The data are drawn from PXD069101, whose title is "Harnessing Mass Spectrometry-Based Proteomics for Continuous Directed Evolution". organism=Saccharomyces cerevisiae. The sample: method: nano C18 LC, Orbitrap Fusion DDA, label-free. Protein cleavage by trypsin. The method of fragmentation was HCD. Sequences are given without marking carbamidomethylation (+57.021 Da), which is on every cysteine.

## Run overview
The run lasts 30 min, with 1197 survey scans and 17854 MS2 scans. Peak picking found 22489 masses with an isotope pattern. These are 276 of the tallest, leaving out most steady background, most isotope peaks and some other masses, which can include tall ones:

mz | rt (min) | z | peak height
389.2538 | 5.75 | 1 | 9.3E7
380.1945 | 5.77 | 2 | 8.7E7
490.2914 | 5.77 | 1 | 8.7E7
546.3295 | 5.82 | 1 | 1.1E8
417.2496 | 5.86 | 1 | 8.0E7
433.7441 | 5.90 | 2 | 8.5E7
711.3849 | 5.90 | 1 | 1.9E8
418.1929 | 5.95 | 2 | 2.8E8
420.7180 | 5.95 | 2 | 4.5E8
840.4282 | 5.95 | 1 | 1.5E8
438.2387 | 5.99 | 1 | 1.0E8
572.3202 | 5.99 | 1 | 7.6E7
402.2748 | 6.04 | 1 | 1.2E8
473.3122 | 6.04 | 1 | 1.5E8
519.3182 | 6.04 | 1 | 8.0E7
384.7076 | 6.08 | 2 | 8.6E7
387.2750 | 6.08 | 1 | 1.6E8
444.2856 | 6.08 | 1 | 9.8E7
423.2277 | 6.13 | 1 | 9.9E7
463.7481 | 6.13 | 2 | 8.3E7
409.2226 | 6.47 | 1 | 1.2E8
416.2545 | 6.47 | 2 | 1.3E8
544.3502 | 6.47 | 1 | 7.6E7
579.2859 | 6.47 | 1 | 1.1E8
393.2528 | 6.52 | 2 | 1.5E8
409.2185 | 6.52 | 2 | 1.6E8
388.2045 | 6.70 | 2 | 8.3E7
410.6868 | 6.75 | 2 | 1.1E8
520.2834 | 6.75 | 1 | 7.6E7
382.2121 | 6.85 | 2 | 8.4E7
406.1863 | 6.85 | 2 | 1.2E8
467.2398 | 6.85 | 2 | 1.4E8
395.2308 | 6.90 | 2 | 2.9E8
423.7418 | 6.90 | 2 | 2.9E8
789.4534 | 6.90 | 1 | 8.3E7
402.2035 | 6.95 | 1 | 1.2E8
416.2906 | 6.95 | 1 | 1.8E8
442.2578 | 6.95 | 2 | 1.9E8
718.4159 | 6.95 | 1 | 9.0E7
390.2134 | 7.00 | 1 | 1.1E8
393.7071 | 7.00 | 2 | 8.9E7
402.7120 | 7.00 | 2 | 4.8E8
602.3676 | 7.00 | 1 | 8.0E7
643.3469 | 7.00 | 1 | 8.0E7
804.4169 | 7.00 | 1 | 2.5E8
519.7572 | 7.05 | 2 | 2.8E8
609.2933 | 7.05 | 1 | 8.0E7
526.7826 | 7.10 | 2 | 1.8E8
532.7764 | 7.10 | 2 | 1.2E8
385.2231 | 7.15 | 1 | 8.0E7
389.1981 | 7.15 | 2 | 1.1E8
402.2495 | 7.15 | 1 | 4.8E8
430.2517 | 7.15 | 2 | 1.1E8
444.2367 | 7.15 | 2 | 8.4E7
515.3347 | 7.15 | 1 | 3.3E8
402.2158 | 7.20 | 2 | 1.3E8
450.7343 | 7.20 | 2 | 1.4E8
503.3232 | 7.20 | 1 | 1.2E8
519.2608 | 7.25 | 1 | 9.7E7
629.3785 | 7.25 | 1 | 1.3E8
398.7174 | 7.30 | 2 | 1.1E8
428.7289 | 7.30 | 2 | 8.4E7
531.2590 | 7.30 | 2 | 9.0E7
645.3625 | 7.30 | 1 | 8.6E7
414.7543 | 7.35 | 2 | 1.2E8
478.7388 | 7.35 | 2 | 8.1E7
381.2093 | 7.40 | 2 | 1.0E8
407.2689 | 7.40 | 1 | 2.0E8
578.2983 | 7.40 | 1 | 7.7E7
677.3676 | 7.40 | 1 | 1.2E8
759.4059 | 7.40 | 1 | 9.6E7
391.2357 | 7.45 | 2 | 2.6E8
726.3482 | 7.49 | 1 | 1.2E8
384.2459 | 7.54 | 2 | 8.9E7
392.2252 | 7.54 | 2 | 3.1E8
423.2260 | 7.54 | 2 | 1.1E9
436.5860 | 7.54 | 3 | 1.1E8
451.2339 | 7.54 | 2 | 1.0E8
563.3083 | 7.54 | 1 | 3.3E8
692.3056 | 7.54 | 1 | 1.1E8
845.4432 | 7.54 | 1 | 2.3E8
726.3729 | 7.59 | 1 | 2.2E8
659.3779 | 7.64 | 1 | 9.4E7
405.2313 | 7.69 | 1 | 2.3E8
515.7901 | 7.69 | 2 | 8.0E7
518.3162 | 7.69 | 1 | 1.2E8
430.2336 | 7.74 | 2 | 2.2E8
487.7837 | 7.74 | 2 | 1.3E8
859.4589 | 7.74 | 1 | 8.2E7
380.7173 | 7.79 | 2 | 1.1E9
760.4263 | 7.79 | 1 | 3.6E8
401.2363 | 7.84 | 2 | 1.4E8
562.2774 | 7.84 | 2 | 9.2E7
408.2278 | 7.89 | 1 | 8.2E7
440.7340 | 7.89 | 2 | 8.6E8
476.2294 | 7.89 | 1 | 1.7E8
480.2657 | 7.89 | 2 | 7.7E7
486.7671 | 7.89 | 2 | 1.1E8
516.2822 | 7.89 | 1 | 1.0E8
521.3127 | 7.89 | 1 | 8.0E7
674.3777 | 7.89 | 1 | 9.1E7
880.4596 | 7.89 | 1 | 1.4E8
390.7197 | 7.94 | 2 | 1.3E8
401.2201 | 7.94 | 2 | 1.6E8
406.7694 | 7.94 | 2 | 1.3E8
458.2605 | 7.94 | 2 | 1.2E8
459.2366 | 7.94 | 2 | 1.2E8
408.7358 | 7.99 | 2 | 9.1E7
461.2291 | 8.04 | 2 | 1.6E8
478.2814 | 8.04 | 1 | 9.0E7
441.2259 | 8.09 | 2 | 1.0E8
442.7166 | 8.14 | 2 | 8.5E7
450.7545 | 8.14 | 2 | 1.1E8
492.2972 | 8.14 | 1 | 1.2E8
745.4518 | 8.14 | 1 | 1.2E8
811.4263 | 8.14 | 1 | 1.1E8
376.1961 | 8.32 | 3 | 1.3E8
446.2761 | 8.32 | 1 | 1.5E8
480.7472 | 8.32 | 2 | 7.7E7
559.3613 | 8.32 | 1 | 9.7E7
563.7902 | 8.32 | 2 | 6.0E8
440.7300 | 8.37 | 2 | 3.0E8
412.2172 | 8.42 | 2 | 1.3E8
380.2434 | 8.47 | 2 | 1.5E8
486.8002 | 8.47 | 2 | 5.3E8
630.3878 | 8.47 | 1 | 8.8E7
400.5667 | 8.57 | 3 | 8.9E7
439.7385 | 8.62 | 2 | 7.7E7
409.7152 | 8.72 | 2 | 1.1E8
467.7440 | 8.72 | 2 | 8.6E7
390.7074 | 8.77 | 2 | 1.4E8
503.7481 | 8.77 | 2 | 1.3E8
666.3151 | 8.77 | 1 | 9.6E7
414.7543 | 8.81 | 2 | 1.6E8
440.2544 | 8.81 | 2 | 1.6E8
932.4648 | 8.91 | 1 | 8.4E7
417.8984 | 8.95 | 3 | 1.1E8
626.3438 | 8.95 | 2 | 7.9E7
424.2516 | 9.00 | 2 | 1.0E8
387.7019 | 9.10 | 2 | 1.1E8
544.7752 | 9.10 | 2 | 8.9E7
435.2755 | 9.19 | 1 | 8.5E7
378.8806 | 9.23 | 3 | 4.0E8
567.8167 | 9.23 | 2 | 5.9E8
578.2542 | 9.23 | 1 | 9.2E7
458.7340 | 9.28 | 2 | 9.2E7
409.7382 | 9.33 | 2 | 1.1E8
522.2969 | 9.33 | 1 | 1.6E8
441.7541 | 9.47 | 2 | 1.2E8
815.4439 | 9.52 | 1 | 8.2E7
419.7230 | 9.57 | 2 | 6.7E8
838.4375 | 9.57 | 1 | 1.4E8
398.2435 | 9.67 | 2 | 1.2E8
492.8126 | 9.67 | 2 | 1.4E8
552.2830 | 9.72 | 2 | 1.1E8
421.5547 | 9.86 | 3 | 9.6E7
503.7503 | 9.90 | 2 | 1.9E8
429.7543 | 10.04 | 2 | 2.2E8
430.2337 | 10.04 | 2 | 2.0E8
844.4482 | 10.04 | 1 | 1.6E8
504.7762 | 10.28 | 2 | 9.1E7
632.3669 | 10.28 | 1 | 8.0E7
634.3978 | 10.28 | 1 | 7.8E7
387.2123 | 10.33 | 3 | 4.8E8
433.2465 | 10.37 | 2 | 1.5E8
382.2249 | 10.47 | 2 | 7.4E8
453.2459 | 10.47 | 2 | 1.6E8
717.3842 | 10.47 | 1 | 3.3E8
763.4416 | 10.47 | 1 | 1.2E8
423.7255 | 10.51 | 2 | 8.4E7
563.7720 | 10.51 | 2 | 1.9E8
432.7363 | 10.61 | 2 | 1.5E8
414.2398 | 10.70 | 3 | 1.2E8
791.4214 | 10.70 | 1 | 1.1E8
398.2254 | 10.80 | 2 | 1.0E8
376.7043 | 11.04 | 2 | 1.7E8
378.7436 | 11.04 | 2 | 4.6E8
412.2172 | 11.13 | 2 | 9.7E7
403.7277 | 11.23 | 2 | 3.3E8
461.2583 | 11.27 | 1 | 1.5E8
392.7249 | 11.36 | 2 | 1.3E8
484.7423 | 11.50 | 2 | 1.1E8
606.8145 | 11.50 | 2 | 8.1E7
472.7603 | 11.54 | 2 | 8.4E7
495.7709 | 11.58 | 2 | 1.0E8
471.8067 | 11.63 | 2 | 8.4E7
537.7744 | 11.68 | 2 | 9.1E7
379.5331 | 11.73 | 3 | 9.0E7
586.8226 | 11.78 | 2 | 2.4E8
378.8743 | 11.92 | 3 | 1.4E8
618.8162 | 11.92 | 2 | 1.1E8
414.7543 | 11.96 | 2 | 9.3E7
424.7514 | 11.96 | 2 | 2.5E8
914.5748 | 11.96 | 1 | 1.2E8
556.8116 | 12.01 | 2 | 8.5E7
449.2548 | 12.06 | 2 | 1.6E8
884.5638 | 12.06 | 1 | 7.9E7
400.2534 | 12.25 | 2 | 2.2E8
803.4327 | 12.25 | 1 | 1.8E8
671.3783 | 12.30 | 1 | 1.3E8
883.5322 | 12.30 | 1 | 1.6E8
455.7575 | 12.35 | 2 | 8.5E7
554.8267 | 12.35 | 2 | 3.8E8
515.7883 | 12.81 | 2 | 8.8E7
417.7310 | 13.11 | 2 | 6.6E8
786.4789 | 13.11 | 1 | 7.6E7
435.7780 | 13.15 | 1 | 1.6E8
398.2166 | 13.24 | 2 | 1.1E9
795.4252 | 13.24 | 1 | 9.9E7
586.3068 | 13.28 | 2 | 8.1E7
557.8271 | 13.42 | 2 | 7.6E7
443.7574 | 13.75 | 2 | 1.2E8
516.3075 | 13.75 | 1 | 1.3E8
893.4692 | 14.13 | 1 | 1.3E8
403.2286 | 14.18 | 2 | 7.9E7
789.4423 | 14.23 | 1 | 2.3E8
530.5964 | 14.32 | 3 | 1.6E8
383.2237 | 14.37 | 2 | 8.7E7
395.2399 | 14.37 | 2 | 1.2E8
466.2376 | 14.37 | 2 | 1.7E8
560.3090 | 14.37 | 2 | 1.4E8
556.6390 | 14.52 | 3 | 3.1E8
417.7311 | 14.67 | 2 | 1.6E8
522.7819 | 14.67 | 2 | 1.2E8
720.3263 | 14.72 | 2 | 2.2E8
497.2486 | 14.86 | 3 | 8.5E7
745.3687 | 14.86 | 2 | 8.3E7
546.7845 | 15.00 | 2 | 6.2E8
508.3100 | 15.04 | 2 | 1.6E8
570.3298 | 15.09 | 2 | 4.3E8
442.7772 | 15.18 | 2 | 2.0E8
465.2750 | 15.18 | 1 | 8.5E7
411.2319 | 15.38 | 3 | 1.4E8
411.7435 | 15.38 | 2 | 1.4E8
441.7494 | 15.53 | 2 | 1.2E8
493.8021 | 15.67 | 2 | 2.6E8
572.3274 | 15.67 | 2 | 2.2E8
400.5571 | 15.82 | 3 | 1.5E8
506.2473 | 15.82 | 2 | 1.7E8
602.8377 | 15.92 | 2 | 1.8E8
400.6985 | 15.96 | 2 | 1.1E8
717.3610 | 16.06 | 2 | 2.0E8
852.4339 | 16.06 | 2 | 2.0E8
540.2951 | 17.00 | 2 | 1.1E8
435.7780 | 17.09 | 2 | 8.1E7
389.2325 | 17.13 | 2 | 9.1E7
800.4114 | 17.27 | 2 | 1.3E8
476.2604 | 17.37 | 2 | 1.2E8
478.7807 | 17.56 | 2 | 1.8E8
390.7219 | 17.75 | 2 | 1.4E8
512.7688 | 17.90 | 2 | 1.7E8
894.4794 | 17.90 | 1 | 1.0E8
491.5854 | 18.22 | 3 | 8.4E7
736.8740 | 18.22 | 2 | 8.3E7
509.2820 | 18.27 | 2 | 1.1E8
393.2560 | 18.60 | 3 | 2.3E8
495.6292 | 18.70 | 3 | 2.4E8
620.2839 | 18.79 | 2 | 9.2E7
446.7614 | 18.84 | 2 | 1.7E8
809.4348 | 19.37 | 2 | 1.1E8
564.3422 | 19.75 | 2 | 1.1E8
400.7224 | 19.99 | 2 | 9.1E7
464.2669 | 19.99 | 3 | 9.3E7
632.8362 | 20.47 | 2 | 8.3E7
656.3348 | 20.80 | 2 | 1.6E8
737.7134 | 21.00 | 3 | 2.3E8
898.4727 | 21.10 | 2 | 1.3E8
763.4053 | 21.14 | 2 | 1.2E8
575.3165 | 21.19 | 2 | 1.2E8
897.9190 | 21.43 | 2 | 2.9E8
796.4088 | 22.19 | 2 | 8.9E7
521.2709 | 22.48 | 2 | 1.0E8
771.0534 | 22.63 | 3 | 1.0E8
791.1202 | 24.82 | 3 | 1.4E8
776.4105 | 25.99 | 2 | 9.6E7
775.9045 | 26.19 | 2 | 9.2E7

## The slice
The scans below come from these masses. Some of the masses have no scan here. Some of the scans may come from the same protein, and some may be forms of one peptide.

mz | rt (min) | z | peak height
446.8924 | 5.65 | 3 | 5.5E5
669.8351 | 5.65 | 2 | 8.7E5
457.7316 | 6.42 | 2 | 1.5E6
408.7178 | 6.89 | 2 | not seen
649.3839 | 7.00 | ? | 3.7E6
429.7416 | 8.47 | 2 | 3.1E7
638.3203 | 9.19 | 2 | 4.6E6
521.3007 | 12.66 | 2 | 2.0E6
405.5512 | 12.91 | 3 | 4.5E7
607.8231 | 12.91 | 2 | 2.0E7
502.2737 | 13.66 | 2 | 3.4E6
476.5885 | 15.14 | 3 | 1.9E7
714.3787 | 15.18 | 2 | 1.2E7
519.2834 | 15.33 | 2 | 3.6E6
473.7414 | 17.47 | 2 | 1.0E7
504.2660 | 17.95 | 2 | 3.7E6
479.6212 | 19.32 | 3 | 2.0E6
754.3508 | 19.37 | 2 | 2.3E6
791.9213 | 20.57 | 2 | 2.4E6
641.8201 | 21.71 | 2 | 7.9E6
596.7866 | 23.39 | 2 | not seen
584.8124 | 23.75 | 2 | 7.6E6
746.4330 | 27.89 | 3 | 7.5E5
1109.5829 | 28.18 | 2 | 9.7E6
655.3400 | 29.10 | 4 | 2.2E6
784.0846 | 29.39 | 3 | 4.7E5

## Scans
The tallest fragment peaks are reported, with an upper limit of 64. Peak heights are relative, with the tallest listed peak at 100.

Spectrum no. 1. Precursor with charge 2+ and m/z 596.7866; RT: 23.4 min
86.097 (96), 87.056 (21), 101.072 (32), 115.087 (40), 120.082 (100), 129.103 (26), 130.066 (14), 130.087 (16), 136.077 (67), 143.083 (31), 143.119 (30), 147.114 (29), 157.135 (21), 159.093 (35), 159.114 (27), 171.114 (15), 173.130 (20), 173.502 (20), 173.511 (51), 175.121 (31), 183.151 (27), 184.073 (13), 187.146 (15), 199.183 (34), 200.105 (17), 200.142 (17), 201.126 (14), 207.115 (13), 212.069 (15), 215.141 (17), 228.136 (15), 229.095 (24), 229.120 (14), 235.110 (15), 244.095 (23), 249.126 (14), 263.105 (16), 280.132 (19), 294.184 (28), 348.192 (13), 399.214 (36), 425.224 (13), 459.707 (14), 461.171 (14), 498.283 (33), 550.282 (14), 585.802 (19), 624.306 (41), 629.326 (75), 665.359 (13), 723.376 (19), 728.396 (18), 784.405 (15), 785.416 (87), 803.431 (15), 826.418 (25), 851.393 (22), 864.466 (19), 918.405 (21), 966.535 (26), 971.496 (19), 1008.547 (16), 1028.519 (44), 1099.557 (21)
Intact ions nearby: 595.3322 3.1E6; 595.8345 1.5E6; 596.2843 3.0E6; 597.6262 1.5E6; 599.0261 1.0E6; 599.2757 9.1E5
Best hit: no confident match

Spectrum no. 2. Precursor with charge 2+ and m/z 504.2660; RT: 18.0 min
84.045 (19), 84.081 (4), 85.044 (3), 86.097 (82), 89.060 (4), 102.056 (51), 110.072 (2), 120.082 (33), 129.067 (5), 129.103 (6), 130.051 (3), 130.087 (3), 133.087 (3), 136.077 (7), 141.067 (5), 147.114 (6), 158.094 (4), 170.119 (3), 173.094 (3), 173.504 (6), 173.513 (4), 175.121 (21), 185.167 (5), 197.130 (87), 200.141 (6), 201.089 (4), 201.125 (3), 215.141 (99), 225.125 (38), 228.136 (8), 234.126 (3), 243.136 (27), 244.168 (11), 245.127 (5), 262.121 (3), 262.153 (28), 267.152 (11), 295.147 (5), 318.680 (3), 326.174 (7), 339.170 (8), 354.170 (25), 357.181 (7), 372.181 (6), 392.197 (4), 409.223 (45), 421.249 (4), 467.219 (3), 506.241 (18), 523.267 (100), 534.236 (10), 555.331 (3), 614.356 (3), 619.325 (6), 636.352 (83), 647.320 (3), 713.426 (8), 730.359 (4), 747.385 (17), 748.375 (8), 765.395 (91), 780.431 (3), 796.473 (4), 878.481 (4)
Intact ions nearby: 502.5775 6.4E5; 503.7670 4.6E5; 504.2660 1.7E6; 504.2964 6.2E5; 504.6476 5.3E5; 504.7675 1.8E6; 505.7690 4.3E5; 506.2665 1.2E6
Best hit: ELELNFSR
Estimated confidence: 0.99
Protein: Lysine--tRNA ligase, cytoplasmic (KRS1, P15180)
Marked peaks: imm E-H2O 84.045 | imm L/I 86.097 | a1 102.056 | imm F 120.082 | y1-NH3 158.094 | y1 175.121 | internal-LN-CO 200.141 | a2 215.141 | b2-H2O 225.125 | internal-LN 228.136 | internal-NF-CO 234.126 | b2 243.136 | y2-NH3 245.127 | internal-NF 262.121 | y2 262.153 | y5(2+) 318.680 | internal-ELN-H2O 339.170 | b3-H2O 354.170 | internal-ELN 357.181 | b3 372.181 | y3-NH3 392.197 | y3 409.223 | y4-NH3 506.241 | y4 523.267 | y5-NH3 619.325 | y5 636.352 | y6-H2O 747.385 | y6-NH3 748.375 | y6 765.395 | y7 878.481

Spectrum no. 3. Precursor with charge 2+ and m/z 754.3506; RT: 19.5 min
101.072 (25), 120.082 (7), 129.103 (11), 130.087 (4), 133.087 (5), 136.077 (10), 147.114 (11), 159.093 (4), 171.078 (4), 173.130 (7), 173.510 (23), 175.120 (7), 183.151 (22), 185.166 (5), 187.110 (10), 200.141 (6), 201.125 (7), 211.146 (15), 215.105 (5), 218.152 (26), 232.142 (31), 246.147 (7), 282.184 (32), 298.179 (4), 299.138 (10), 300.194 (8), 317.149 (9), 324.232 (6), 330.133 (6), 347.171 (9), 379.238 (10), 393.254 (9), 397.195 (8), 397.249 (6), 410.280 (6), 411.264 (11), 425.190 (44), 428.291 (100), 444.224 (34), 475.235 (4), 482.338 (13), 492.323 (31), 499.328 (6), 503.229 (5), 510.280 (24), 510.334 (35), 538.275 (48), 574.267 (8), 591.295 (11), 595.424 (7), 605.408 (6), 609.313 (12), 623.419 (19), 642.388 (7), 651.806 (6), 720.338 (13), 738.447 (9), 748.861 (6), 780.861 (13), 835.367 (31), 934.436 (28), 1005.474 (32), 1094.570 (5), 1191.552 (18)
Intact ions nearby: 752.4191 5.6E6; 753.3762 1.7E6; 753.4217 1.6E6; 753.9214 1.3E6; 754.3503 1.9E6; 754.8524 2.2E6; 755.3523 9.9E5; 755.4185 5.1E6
Best hit: TSQWAVDEFPN[+0.9840]GR
Estimated confidence: 0.99
Protein: Methylenetetrahydrofolate reductase 2 (MET13, P53128)
Marked peaks: imm Q 101.072 | imm F 120.082 | imm W 159.093 | b2-H2O 171.078 | y1 175.120 | y2 232.142 | b3-H2O 299.138 | b3 317.149 | y3 347.171 | y4 444.224 | a4 475.235 | b4 503.229 | b5 574.267 | y5 591.295 | y6 720.338 | y7 835.367 | y8 934.436 | y9 1005.474 | y10 1191.552

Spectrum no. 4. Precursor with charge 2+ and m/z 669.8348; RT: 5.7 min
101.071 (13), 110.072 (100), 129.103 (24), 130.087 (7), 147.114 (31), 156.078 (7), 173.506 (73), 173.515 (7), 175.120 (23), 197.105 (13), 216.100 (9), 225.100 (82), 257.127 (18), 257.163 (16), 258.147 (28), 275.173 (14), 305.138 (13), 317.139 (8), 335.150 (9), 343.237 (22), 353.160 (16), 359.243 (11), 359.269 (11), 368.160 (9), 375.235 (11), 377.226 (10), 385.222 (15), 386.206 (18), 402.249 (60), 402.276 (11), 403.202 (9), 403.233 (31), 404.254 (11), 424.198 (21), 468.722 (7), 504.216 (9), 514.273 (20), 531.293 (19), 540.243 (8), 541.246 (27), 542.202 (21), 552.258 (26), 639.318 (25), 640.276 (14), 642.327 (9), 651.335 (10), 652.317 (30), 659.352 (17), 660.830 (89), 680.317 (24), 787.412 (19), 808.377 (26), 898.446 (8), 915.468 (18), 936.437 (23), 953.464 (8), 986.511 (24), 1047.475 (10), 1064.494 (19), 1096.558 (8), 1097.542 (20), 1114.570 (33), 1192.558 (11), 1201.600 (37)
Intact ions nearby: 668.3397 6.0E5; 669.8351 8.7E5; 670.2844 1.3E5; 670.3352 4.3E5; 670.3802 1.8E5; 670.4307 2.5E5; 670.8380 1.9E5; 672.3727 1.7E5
Best hit: HSQAQQQQQQK
Estimated confidence: 0.99
Protein: Reticulon-like protein 1 (RTN1, Q04947)
Marked peaks: imm Q 101.071 | imm H 110.072 | y1-H2O 129.103 | y1-NH3 130.087 | y1 147.114 | a2 197.105 | internal-SQ 216.100 | b2 225.100 | internal-QQ 257.127 | y2-H2O 257.163 | y2-NH3 258.147 | y2 275.173 | b3-H2O 335.150 | b3 353.160 | y3-H2O 385.222 | y3-NH3 386.206 | y3 403.233 | b4 424.198 | b8(2+) 468.722 | y4 531.293 | b5 552.258 | y5-NH3 642.327 | a6 652.317 | y5 659.352 | parent-H2O(2+) 660.830 | b6 680.317 | y6 787.412 | b7 808.377 | y7-NH3 898.446 | y7 915.468 | b8 936.437 | y8 986.511 | b9-NH3 1047.475 | b9 1064.494 | y9-NH3 1097.542 | y9 1114.570 | b10 1192.558 | y10 1201.600

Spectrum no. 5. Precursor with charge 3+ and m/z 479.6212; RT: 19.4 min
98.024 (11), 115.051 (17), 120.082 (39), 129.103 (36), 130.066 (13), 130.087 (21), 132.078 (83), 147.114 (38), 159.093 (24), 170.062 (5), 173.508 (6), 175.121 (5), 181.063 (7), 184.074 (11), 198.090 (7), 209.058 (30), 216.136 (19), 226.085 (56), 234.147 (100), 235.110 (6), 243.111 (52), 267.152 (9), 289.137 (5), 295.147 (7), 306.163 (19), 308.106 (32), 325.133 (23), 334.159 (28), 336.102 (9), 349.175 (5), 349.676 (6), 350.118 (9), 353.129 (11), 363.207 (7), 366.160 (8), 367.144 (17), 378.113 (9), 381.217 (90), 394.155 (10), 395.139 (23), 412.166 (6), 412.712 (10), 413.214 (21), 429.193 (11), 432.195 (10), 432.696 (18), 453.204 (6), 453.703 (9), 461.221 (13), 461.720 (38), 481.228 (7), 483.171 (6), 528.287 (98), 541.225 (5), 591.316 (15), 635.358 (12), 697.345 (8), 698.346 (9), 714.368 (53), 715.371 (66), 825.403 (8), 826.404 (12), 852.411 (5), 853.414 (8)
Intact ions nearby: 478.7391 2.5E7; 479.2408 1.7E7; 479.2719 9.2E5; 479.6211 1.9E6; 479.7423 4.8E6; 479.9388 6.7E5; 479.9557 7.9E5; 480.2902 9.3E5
Best hit: KTVTSLDVVYALK
Estimated confidence: 0.60
Other contenders: something else, 0.40
Protein: Histone H4 (HHF1, P02309), if the peptide is right
Marked peaks: y1-H2O 129.103 | y1-NH3 130.087 | y1 147.114

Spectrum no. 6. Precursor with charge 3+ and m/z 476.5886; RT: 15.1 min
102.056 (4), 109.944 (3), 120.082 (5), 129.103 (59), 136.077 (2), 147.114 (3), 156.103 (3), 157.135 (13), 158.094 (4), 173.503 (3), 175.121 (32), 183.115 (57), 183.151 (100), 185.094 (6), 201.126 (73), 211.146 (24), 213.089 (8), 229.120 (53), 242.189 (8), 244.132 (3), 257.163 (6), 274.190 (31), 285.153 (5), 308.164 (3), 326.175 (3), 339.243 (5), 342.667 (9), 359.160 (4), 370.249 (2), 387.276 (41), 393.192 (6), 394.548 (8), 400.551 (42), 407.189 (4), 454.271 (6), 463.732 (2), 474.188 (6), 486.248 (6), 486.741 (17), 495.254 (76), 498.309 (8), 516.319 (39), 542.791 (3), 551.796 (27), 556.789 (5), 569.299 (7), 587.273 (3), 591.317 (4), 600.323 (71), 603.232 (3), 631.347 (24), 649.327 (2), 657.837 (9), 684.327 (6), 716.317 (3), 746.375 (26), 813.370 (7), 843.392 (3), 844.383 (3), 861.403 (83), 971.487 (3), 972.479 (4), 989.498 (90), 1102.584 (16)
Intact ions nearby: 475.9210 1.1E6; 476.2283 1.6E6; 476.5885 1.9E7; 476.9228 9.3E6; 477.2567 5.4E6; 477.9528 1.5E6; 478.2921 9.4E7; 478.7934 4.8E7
Best hit: LDPIKDDDELVR
Estimated confidence: 0.99
Protein: Methylenetetrahydrofolate reductase 2 (MET13, P53128)
Marked peaks: imm E 102.056 | y1-NH3 158.094 | y1 175.121 | internal-PI-CO 183.151 | internal-DP-CO 185.094 | a2 201.126 | internal-PI 211.146 | internal-DP 213.089 | b2 229.120 | internal-IK 242.189 | internal-KD 244.132 | y2-NH3 257.163 | y2 274.190 | b3-H2O 308.164 | b3 326.175 | internal-PIK 339.243 | internal-KDD 359.160 | y3-NH3 370.249 | y3 387.276 | y10(3+) 400.551 | internal-DPIK 454.271 | internal-KDDD 474.188 | y8-H2O(2+) 486.248 | y8-NH3(2+) 486.741 | y8(2+) 495.254 | y4-H2O 498.309 | y4 516.319 | y9-H2O(2+) 542.791 | y9(2+) 551.796 | internal-PIKDD 569.299 | y10-H2O(2+) 591.317 | y10(2+) 600.323 | y5 631.347 | y11-NH3(2+) 649.327 | y11(2+) 657.837 | internal-PIKDDD 684.327 | y6 746.375 | y7-H2O 843.392 | y7-NH3 844.383 | y7 861.403 | y8-H2O 971.487 | y8-NH3 972.479 | y8 989.498 | y9 1102.584

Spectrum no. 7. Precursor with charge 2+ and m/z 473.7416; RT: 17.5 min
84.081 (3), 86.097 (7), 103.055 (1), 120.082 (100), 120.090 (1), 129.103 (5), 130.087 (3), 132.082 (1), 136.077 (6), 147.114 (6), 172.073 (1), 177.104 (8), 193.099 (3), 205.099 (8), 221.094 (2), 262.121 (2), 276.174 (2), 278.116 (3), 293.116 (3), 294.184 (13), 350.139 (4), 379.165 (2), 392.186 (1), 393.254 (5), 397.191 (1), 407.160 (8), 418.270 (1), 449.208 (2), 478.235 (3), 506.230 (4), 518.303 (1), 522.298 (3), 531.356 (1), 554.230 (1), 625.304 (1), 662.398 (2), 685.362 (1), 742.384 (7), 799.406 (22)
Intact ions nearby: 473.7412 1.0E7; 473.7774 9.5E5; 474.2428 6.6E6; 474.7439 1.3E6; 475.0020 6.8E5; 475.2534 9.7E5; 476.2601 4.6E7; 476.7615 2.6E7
Best hit: FGGYEVFK
Estimated confidence: 0.99
Protein: Mitochondrial phosphate carrier protein (MIR1, P23641)
Marked peaks: imm K-NH3 84.081 | imm F 120.082 | y1-H2O 129.103 | y1-NH3 130.087 | imm Y 136.077 | y1 147.114 | a2 177.104 | internal-GY-CO 193.099 | b2 205.099 | internal-GY 221.094 | b3 262.121 | y2-H2O 276.174 | internal-GGY 278.116 | internal-YE 293.116 | y2 294.184 | internal-GYE 350.139 | internal-YEV 392.186 | y3 393.254 | internal-GGYE 407.160 | internal-GYEV 449.208 | y4 522.298 | b5 554.230 | y5 685.362 | y6 742.384 | y7 799.406

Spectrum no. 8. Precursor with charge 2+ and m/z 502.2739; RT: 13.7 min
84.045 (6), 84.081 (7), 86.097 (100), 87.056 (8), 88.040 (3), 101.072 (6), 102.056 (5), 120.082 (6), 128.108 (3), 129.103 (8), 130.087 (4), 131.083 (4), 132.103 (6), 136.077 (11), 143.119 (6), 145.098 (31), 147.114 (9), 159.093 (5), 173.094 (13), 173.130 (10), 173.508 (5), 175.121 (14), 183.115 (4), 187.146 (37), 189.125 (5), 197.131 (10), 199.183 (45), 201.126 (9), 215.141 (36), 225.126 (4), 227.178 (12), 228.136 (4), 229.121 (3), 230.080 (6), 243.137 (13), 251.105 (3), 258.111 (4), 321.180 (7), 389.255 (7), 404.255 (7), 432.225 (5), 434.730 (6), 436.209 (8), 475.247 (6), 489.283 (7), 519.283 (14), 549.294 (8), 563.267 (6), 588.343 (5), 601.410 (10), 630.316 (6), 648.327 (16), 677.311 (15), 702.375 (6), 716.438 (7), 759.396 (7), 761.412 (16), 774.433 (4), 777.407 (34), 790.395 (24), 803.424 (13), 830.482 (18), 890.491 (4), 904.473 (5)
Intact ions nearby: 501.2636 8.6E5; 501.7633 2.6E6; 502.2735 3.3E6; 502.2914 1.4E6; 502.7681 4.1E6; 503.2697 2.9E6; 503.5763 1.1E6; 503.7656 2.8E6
Best hit: ELLEDGSIK
Estimated confidence: 0.99
Protein: D-arabinose dehydrogenase [NAD(P)+] heavy chain (ARA1, P38115)
Marked peaks: imm E-H2O 84.045 | imm K-NH3 84.081 | imm L/I 86.097 | imm D 88.040 | a1 102.056 | y1-H2O 129.103 | y1-NH3 130.087 | y1 147.114 | a2 215.141 | b2-H2O 225.126 | b2 243.137 | y4 404.255 | y5 519.283 | y6-H2O 630.316 | y6 648.327 | y7 761.412

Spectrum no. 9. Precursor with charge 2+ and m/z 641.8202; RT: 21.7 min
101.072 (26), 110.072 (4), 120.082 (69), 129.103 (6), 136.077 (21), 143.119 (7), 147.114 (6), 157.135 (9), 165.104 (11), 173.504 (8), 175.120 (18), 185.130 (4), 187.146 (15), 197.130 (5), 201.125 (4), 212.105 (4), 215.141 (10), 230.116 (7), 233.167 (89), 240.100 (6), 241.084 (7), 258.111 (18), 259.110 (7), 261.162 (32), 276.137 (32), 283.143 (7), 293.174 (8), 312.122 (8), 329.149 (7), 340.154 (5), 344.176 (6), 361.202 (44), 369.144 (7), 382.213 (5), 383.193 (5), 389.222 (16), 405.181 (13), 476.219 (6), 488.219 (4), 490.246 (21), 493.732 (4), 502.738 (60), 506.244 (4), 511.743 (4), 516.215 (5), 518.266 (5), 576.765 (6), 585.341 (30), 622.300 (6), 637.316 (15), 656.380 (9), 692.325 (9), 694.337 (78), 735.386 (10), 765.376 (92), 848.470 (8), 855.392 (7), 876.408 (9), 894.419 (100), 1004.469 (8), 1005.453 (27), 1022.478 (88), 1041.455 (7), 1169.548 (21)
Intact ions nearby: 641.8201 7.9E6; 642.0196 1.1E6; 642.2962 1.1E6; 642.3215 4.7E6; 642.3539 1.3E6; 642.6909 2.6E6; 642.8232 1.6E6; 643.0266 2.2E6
Best hit: IFQEAGFEWR
Estimated confidence: 0.99
Protein: 3-isopropylmalate dehydratase (LEU1, P07264)
Marked peaks: imm Q 101.072 | imm F 120.082 | y1 175.120 | internal-QE-CO 230.116 | a2 233.167 | internal-QE-H2O 240.100 | internal-QE 258.111 | b2 261.162 | internal-FQ 276.137 | internal-QEA 329.149 | y2-NH3 344.176 | y2 361.202 | y6(2+) 383.193 | b3 389.222 | internal-FQE 405.181 | internal-FQEA 476.219 | y3 490.246 | y8-H2O(2+) 502.738 | y8(2+) 511.743 | b4 518.266 | y9-NH3(2+) 576.765 | y4 637.316 | y5 694.337 | y6 765.376 | y7-H2O 876.408 | y7 894.419 | y8-H2O 1004.469 | y8-NH3 1005.453 | y8 1022.478 | y9 1169.548
Probable second peptide in the scan: ELDAYWAEMR [z=2] - y4 506.244 | y5 692.325 | y6 855.392 | y8 1041.455

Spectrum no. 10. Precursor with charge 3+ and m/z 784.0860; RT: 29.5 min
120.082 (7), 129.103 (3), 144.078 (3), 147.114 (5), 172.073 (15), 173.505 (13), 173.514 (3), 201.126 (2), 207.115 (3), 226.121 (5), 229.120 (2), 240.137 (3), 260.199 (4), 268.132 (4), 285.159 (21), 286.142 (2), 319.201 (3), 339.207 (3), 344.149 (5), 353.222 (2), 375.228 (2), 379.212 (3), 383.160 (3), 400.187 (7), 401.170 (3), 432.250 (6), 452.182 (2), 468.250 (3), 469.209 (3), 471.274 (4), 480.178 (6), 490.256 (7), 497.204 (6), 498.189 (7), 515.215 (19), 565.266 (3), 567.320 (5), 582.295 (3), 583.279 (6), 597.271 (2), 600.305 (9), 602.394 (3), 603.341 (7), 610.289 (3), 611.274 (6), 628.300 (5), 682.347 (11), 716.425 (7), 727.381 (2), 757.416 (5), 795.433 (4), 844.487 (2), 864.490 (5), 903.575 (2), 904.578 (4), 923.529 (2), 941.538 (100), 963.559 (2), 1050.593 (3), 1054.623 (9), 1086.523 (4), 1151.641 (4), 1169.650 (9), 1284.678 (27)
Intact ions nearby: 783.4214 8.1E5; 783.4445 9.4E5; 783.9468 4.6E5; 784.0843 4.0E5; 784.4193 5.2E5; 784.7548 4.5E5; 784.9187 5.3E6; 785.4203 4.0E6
Best hit: [+42.0106]-MDISKPVGSEITSVDFGILTAK
Estimated confidence: 0.90
Protein: DNA-directed RNA polymerase I subunit RPA190 (RPA190, P10964)
Marked peaks: imm F 120.082 | y1-H2O 129.103 | y1 147.114 | y2-NH3 201.126 | y3 319.201 | y11-H2O(2+) 567.320 | b11(2+) 600.305 | y6 602.394 | y8 864.490 | y9 963.559 | y10 1050.593 | b10 1086.523 | y11 1151.641

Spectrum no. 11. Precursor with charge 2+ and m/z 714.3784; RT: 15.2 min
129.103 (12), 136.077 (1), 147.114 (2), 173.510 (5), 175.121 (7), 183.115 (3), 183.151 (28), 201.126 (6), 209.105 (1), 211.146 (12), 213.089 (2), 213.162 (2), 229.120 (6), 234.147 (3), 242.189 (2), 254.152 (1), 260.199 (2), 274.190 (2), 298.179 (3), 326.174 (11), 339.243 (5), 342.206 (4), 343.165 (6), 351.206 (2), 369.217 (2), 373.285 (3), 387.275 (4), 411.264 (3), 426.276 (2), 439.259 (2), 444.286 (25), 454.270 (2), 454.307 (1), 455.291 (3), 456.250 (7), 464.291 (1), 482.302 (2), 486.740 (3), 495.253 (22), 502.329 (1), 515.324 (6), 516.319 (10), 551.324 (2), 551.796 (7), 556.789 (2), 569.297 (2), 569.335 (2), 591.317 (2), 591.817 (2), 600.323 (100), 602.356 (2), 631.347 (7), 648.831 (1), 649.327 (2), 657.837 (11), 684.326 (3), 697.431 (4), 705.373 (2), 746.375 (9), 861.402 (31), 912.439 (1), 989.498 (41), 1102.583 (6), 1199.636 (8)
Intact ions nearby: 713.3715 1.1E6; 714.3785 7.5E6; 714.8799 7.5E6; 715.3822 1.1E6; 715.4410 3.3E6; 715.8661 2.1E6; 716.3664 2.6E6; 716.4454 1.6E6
Same neutral mass as scan 6, in a different charge state and at about the same time. Shared peaks include scan 6's y6, y7, y8, y8(2+), y9, y9(2+), y10(2+) and y11(2+).
Best hit: LDPIKDDDELVR
Estimated confidence: 0.99
Protein: Methylenetetrahydrofolate reductase 2 (MET13, P53128)
Marked peaks: y1 175.121 | internal-PI-CO 183.151 | a2 201.126 | internal-PI 211.146 | internal-DP 213.089 | internal-LV 213.162 | b2 229.120 | internal-IK 242.189 | y2 274.190 | a3 298.179 | b3 326.174 | internal-PIK 339.243 | internal-ELV 342.206 | y3 387.275 | a4 411.264 | b4 439.259 | internal-DPIK 454.270 | y8-NH3(2+) 486.740 | y8(2+) 495.253 | y4 516.319 | y9(2+) 551.796 | internal-PIKDD 569.297 | y10-H2O(2+) 591.317 | y10-H2O(2+) iso1 591.817 | y10(2+) 600.323 | y5 631.347 | y11-H2O(2+) 648.831 | y11-NH3(2+) 649.327 | y11(2+) 657.837 | internal-PIKDDD 684.326 | parent-H2O(2+) 705.373 | y6 746.375 | y7 861.402 | b8 912.439 | y8 989.498 | y9 1102.583 | y10 1199.636

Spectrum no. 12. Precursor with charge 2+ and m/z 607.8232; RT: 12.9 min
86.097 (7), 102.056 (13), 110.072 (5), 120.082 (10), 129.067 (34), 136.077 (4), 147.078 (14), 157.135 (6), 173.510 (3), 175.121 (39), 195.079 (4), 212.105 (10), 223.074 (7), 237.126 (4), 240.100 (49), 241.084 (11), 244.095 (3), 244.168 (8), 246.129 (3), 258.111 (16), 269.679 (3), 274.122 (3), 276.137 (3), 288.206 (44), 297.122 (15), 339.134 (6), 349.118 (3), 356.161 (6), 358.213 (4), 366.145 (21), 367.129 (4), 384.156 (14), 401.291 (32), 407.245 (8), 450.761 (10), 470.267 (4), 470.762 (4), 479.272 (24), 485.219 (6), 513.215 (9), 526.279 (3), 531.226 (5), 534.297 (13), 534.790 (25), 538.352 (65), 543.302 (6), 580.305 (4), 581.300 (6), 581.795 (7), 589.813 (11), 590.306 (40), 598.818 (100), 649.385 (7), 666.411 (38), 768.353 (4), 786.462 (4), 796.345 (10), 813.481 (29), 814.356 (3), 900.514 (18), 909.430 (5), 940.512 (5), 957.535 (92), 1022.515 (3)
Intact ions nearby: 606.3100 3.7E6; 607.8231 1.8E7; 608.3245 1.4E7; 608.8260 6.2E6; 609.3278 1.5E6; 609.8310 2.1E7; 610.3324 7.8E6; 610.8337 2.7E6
Best hit: EQGSFQHILR
Estimated confidence: 0.99
Protein: Small ribosomal subunit protein uS13A (RPS18A, P0CX55)
Marked peaks: imm L/I 86.097 | a1 102.056 | imm H 110.072 | imm F 120.082 | y1 175.121 | b2-H2O 240.100 | b2-NH3 241.084 | b2 258.111 | internal-FQ 276.137 | y2 288.206 | b3-H2O 297.122 | b4-H2O 384.156 | y3 401.291 | y6(2+) 407.245 | y7(2+) 450.761 | y8-H2O(2+) 470.267 | y8-NH3(2+) 470.762 | y8(2+) 479.272 | internal-FQHI 526.279 | b5-H2O 531.226 | y9-H2O(2+) 534.297 | y9-NH3(2+) 534.790 | y4 538.352 | y9(2+) 543.302 | parent-H2O(2+) 598.818 | y5-NH3 649.385 | y5 666.411 | b7-H2O 796.345 | y6 813.481 | b7 814.356 | y7 900.514 | b8-H2O 909.430 | y8-NH3 940.512 | y8 957.535 | b9-H2O 1022.515

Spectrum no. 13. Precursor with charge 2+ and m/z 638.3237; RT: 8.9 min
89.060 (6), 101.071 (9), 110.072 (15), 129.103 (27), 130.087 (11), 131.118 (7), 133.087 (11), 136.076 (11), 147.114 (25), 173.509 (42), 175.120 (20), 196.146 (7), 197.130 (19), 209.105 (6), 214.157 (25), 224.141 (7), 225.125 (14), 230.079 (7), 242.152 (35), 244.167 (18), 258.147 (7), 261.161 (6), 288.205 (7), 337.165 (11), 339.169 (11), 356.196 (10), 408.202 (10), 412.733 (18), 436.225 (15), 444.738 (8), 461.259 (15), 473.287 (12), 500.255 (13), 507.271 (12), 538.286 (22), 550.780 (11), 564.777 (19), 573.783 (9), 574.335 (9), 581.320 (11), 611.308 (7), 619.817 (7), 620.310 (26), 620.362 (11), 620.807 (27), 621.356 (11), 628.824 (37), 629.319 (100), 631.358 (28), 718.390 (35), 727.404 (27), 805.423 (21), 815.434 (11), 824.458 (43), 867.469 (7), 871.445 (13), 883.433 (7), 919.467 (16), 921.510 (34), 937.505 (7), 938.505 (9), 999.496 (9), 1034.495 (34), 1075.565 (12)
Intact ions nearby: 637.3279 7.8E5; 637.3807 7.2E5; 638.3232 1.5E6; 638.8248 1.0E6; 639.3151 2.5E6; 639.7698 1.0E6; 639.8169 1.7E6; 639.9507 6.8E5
Best hit: QLDNSSGTGQLR
Estimated confidence: 0.99
Protein: Probable electron transfer flavoprotein-ubiquinone oxidoreductase, mitochondrial (CIR2, Q08822)
Marked peaks: a1 101.071 | y1 175.120 | a2 214.157 | b2-H2O 224.141 | b2-NH3 225.125 | b2 242.152 | y2 288.205 | b3-H2O 339.169 | y4 473.287 | y5 574.335 | parent-H2O(2+) 629.319 | y6 631.358 | y7 718.390 | y8 805.423 | y9 919.467 | y10 1034.495

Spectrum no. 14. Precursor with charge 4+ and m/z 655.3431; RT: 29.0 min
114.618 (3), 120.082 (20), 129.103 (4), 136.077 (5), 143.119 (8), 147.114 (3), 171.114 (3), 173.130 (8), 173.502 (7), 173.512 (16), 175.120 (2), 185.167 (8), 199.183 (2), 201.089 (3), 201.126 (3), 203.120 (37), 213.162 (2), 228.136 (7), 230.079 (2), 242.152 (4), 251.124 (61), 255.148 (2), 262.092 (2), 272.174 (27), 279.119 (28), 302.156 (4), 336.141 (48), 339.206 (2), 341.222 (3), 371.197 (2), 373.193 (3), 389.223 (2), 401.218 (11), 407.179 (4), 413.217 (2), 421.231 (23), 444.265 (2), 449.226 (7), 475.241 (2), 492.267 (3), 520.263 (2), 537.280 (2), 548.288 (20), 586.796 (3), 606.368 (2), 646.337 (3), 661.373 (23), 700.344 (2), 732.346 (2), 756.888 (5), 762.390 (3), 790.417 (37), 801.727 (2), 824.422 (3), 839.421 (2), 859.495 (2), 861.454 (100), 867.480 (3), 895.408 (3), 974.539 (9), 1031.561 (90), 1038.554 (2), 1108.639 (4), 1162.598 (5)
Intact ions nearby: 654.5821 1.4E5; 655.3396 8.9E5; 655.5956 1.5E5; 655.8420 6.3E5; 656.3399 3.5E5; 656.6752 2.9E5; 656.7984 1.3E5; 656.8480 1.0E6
Best hit: AGANVIVAGTSVFTAADPHDVISFMK
Estimated confidence: 0.60
Other contenders: something else, 0.40
Protein: Ribulose-phosphate 3-epimerase (RPE1, P46969), if the peptide is right
Marked peaks: imm F 120.082 | y1-H2O 129.103 | y1 147.114 | b5 413.217 | y9(2+) 537.280 | y7 839.421 | b24-NH3(2+) 1162.598

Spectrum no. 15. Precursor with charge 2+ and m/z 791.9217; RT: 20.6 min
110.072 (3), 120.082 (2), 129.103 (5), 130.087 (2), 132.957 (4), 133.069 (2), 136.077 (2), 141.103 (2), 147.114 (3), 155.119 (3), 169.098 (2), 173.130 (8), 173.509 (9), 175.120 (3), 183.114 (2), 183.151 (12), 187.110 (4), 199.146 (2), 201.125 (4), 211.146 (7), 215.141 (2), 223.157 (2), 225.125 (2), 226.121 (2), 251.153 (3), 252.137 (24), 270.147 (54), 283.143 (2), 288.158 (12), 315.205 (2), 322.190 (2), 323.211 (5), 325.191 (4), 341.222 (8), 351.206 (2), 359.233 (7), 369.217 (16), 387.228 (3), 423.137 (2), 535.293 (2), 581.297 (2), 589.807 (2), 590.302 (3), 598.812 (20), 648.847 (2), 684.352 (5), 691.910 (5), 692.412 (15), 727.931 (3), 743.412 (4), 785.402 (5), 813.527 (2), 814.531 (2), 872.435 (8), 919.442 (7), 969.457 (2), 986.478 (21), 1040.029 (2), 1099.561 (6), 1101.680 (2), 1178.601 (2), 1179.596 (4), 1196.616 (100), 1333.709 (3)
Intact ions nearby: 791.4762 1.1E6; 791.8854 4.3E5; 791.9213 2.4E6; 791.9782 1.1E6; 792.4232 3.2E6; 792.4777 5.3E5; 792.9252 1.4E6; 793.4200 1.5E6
Best hit: VSTVPINSTSFQFR
Estimated confidence: 0.99
Protein: MYG1 protein YER156C (YER156C, P40093)
Marked peaks: imm F 120.082 | b2-H2O 169.098 | internal-TV-CO 173.130 | y1 175.120 | internal-TV-H2O 183.114 | internal-PI-CO 183.151 | b2 187.110 | internal-TV 201.125 | internal-PI 211.146 | b3-H2O 270.147 | b3 288.158 | y2 322.190 | internal-PIN 325.191 | a4 359.233 | b4-H2O 369.217 | b4 387.228 | y10-H2O(2+) 589.807 | y10-NH3(2+) 590.302 | y10(2+) 598.812 | y5 684.352 | y6 785.402 | y7 872.435 | y8-NH3 969.457 | y8 986.478 | y9 1099.561 | y10-H2O 1178.601 | y10-NH3 1179.596 | y10 1196.616

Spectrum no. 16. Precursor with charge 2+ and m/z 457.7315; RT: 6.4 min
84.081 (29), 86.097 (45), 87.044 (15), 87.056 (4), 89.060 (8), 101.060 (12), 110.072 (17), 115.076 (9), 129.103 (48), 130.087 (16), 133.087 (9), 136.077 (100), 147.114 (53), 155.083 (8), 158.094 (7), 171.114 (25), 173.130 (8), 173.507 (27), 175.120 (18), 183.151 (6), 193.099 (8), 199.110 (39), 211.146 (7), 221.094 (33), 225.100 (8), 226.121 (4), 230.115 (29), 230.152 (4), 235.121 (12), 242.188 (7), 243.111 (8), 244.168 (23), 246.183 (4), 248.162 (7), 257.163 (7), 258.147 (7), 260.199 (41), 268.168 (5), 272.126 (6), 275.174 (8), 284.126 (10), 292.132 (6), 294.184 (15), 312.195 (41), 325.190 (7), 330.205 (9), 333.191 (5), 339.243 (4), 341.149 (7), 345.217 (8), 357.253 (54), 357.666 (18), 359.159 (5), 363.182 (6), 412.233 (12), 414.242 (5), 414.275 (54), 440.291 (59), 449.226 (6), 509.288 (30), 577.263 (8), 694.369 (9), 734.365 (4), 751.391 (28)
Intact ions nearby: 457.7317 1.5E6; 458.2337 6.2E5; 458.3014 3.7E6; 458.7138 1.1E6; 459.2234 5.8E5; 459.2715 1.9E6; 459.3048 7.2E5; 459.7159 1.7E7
Best hit: YGANPHQK
Estimated confidence: 0.99
Protein: Bifunctional purine biosynthesis protein ADE17 (ADE17, P38009)
Marked peaks: imm K-NH3 84.081 | imm N 87.056 | imm H 110.072 | y1-H2O 129.103 | y1-NH3 130.087 | imm Y 136.077 | y1 147.114 | a2 193.099 | b2 221.094 | internal-GAN 243.111 | y2-H2O 257.163 | y2-NH3 258.147 | y2 275.174 | b3 292.132 | internal-PHQ 363.182 | y3 412.233 | y4 509.288 | y6 694.369 | y7-NH3 734.365 | y7 751.391

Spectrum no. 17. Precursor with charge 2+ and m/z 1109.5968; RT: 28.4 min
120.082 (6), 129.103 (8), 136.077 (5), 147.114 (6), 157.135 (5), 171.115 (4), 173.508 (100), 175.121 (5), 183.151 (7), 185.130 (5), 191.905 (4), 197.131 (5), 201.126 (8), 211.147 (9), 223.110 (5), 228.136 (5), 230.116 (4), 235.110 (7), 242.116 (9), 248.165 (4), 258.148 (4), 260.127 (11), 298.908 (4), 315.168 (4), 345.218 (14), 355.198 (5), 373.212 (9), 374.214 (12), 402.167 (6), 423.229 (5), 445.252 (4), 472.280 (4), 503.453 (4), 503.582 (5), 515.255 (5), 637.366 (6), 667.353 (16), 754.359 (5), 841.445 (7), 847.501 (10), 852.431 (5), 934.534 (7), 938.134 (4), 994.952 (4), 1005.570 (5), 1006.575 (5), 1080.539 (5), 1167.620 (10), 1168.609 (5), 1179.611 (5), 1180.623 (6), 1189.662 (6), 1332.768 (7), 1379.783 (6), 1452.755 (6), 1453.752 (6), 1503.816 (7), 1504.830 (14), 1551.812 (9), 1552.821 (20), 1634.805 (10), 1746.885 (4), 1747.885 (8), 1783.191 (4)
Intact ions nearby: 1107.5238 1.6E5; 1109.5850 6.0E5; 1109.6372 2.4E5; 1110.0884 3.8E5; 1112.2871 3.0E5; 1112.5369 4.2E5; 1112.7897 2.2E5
Best hit: LSDQASLGDLNVASPLLTFEK
Estimated confidence: 0.90
Protein: SEH-associated protein 4 (SEA4, P38164)
Marked peaks: imm F 120.082 | y1-H2O 129.103 | y1 147.114 | b2 201.126 | y2-H2O 258.148 | y3 423.229 | b5 515.255 | y5 637.366 | y7 847.501 | y8 934.534 | y9 1005.570 | y9 iso1 1006.575 | y14 1503.816

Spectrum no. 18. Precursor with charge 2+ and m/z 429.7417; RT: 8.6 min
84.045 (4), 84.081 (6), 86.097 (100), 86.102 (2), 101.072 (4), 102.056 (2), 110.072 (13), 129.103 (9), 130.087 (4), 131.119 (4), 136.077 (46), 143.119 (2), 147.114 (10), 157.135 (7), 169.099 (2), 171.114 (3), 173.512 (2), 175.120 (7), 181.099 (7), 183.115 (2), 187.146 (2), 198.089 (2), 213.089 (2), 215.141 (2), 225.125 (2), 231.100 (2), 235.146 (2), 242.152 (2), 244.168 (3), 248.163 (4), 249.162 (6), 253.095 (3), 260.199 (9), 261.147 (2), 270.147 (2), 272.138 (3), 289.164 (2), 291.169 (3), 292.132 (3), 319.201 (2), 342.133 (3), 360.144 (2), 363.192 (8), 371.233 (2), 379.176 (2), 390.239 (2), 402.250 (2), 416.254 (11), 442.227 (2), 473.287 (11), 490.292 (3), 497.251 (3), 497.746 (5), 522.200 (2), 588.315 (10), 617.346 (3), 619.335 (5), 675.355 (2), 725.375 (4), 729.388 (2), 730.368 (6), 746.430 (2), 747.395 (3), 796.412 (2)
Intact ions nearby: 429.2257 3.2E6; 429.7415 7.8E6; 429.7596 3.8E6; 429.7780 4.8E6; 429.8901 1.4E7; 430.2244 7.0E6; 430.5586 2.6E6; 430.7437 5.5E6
Best hit: QLEAELR
Estimated confidence: 0.30
Other contenders: KESPEIR, 0.25; something else, 0.45
Marked peaks, assuming the first: imm E-H2O 84.045 | imm L/I 86.097 | a1 101.072 | imm E 102.056 | y1 175.120 | b2-NH3 225.125 | b2 242.152 | b4 442.227

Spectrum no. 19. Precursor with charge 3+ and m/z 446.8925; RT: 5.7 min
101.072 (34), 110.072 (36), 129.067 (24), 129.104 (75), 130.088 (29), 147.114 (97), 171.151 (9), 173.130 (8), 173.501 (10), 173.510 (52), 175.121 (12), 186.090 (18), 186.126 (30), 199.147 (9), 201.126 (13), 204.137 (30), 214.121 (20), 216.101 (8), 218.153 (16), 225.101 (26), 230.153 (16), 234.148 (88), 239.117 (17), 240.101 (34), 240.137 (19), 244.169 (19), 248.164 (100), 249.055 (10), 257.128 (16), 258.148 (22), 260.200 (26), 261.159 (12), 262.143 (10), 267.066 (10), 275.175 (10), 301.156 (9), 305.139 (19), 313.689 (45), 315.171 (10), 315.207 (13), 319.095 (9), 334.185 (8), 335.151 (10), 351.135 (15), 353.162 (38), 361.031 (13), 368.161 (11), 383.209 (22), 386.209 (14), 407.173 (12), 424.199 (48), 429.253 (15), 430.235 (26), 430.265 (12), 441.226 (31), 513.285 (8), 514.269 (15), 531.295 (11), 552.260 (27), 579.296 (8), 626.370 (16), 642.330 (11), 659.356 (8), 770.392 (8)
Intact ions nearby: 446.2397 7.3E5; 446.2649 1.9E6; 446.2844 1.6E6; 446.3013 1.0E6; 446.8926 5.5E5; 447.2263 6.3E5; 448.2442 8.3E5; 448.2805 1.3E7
The same neutral mass as scan 4, at another charge and at about the same time. Recurring here: scan 4's b2, b3, b4, b5, y1, y2, y4 and y5.
Best hit: HSQAQQQQQQK
Estimated confidence: 0.99
Protein: Reticulon-like protein 1 (RTN1, Q04947)
Marked peaks: imm Q 101.072 | imm H 110.072 | y1-H2O 129.104 | y1-NH3 130.088 | y1 147.114 | b2 225.101 | y2-NH3 258.148 | y2 275.175 | b3-H2O 335.151 | b3 353.162 | y3-NH3 386.209 | b4-NH3 407.173 | b4 424.199 | y4-H2O 513.285 | y4-NH3 514.269 | y4 531.295 | b5 552.260 | y5-NH3 642.330 | y5 659.356 | y6-NH3 770.392

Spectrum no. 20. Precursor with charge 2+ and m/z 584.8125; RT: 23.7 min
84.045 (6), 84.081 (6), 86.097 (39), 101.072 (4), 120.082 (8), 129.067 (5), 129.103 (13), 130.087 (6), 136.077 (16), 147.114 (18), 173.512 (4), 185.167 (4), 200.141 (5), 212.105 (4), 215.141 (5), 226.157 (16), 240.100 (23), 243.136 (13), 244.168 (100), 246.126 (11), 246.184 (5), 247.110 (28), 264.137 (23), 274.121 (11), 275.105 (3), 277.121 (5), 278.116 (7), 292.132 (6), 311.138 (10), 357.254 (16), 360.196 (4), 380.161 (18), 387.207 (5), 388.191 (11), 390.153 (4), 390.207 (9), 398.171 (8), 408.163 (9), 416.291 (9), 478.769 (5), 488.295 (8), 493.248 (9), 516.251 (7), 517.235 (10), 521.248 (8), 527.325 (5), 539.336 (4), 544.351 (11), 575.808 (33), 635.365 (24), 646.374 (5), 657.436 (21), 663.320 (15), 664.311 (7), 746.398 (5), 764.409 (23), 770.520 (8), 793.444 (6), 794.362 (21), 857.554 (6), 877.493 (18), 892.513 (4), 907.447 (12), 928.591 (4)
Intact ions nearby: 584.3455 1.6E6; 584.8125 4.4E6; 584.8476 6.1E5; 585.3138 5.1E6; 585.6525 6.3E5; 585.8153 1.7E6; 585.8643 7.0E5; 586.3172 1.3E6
Best hit: QYLEFMLPK
Estimated confidence: 0.99
Protein: Methylenetetrahydrofolate reductase 2 (MET13, P53128)
Marked peaks: imm E-H2O 84.045 | imm K-NH3 84.081 | imm L/I 86.097 | a1 101.072 | imm F 120.082 | y1-H2O 129.103 | y1-NH3 130.087 | imm Y 136.077 | y1 147.114 | internal-LE-CO 215.141 | y2-H2O 226.157 | internal-LE 243.136 | y2 244.168 | a2 264.137 | b2-H2O 274.121 | b2-NH3 275.105 | internal-EF 277.121 | b2 292.132 | y3 357.254 | b3-H2O 387.207 | b3-NH3 388.191 | internal-EFM-H2O 390.153 | internal-LEF 390.207 | internal-EFM 408.163 | y4 488.295 | b4-H2O 516.251 | b4-NH3 517.235 | internal-LEFM 521.248 | parent-H2O(2+) 575.808 | y5 635.365 | b5-H2O 663.320 | b5-NH3 664.311 | y6-H2O 746.398 | y6 764.409 | b6-H2O 794.362 | y7 877.493 | b7-H2O 907.447

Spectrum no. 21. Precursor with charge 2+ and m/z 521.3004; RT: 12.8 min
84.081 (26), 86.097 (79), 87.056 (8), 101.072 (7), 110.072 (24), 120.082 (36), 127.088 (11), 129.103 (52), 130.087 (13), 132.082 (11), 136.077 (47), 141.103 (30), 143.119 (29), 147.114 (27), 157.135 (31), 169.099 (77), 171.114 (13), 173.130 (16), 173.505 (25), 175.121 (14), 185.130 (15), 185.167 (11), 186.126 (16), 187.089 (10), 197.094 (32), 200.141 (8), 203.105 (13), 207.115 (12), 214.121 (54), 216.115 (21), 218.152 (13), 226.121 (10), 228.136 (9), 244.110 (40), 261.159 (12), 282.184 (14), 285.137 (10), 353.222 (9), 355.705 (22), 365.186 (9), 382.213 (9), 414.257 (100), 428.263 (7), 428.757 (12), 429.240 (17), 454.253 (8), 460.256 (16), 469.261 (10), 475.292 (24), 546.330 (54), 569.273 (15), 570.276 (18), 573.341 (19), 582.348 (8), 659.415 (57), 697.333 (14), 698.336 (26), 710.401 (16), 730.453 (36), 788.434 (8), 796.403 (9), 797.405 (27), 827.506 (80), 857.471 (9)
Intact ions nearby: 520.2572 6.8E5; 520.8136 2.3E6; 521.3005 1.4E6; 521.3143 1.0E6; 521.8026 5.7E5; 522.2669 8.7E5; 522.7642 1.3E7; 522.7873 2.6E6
Best hit: ALFHLAQNK
Estimated confidence: 0.99
Protein: Ran GTPase-activating protein 1 (RNA1, P11745)
Marked peaks: imm K-NH3 84.081 | imm L/I 86.097 | imm N 87.056 | imm Q 101.072 | imm H 110.072 | imm F 120.082 | y1-H2O 129.103 | y1-NH3 130.087 | y1 147.114 | a2 157.135 | b2 185.130 | y2 261.159 | y6(2+) 355.705 | y7(2+) 429.240 | y4 460.256 | b4 469.261 | y5 573.341 | b5 582.348 | y6 710.401 | y7 857.471
Probable second peptide in the scan: VNPAIAGSLAK [z=2] - b2 214.121 | y2 218.152 | b4 382.213 | y5 475.292 | y6 546.330 | y7 659.415 | y8 730.453 | y9 827.506

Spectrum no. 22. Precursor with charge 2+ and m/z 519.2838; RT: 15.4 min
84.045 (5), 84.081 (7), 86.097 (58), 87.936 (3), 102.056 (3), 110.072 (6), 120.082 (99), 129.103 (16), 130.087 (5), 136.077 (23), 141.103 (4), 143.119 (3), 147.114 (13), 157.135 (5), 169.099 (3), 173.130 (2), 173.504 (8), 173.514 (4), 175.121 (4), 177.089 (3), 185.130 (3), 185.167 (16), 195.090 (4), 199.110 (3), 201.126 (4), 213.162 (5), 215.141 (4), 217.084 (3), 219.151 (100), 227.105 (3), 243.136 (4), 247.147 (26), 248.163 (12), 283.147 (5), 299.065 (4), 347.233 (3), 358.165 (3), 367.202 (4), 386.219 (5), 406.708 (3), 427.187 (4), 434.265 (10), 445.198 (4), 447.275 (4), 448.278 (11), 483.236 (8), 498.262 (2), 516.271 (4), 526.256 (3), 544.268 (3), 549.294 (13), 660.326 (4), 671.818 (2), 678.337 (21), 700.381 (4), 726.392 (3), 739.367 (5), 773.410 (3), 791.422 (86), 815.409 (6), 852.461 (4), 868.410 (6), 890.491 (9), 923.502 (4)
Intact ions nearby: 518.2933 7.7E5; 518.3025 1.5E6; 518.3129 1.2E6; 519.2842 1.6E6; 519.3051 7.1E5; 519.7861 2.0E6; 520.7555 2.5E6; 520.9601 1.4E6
Best hit: FVLEDSVTK
Estimated confidence: 0.99
Protein: Ribosome assembly protein SQT1 (SQT1, P35184)
Marked peaks: imm E-H2O 84.045 | imm K-NH3 84.081 | imm L/I 86.097 | imm E 102.056 | imm F 120.082 | y1-H2O 129.103 | y1-NH3 130.087 | y1 147.114 | internal-VT-CO 173.130 | internal-VL-CO 185.167 | internal-VT 201.126 | internal-VL 213.162 | internal-LE-CO 215.141 | a2 219.151 | internal-LE 243.136 | b2 247.147 | y2 248.163 | y3 347.233 | internal-LED 358.165 | y4 434.265 | internal-LEDS 445.198 | y5 549.294 | y6-H2O 660.326 | y6 678.337 | y7-H2O 773.410 | y7 791.422 | y8 890.491

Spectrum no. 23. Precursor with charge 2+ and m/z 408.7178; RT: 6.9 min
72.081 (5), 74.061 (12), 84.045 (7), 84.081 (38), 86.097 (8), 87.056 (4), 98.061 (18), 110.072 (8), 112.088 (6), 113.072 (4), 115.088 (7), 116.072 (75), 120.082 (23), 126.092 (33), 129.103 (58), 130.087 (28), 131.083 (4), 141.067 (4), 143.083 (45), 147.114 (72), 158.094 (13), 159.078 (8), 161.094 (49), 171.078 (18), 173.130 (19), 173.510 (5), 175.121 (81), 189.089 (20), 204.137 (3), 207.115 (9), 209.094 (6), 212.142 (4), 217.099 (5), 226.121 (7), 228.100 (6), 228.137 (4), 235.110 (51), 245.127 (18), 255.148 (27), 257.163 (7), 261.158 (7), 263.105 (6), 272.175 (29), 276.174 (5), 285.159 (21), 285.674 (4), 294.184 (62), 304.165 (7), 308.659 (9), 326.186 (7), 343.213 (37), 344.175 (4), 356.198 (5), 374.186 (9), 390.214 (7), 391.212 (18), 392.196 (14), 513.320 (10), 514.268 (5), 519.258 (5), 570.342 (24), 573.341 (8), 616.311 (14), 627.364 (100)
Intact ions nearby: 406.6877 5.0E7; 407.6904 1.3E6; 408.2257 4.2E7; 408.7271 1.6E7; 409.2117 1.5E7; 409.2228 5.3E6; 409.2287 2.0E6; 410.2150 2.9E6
Best hit: TVPEQSR
Estimated confidence: 0.90
Protein: Small glutamine-rich tetratricopeptide repeat-containing protein 2 (SGT2, Q12118)
Marked peaks: imm V 72.081 | a1 74.061 | imm E-H2O 84.045 | imm R-NH3 112.088 | y1-NH3 158.094 | a2 173.130 | y1 175.121 | y2-NH3 245.127 | y5(2+) 308.659 | y3 390.214 | y4 519.258 | y5 616.311

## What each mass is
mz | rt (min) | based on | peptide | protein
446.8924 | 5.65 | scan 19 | HSQAQQQQQQK | RTN1
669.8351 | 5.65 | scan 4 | HSQAQQQQQQK | RTN1
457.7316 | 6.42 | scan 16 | YGANPHQK | ADE17
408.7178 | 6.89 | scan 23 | TVPEQSR | SGT2
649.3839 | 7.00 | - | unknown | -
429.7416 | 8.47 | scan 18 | QLEAELR (only a guess) | -
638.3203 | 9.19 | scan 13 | QLDNSSGTGQLR | CIR2
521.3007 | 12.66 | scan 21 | ALFHLAQNK | RNA1
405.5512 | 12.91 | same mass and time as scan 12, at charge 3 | EQGSFQHILR | RPS18A
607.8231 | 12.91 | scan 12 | EQGSFQHILR | RPS18A
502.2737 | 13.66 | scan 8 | ELLEDGSIK | ARA1
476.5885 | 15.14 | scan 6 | LDPIKDDDELVR | MET13
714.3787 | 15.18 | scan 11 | LDPIKDDDELVR | MET13
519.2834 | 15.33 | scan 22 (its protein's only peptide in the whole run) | FVLEDSVTK | SQT1 (rests on one peptide)
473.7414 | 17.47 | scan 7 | FGGYEVFK | MIR1
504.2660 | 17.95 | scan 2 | ELELNFSR | KRS1
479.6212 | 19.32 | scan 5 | KTVTSLDVVYALK (uncertain) | HHF1, if the peptide is right
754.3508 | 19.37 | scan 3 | TSQWAVDEFPN[+0.9840]GR | MET13
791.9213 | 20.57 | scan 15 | VSTVPINSTSFQFR | YER156C
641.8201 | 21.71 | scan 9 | IFQEAGFEWR | LEU1
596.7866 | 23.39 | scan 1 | unknown | -
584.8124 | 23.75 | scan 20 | QYLEFMLPK | MET13
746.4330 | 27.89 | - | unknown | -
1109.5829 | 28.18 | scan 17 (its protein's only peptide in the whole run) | LSDQASLGDLNVASPLLTFEK | SEA4 (rests on one peptide)
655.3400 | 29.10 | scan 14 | AGANVIVAGTSVFTAADPHDVISFMK (uncertain) | RPE1, if the peptide is right
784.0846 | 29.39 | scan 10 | [+42.0106]-MDISKPVGSEITSVDFGILTAK | RPA190

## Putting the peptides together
- Scans 3, 6, 11 and 20: 3 peptides of Methylenetetrahydrofolate reductase 2 (MET13, P53128). These scans cover residues 245-256, 345-357 and 470-478 of its 600 residues.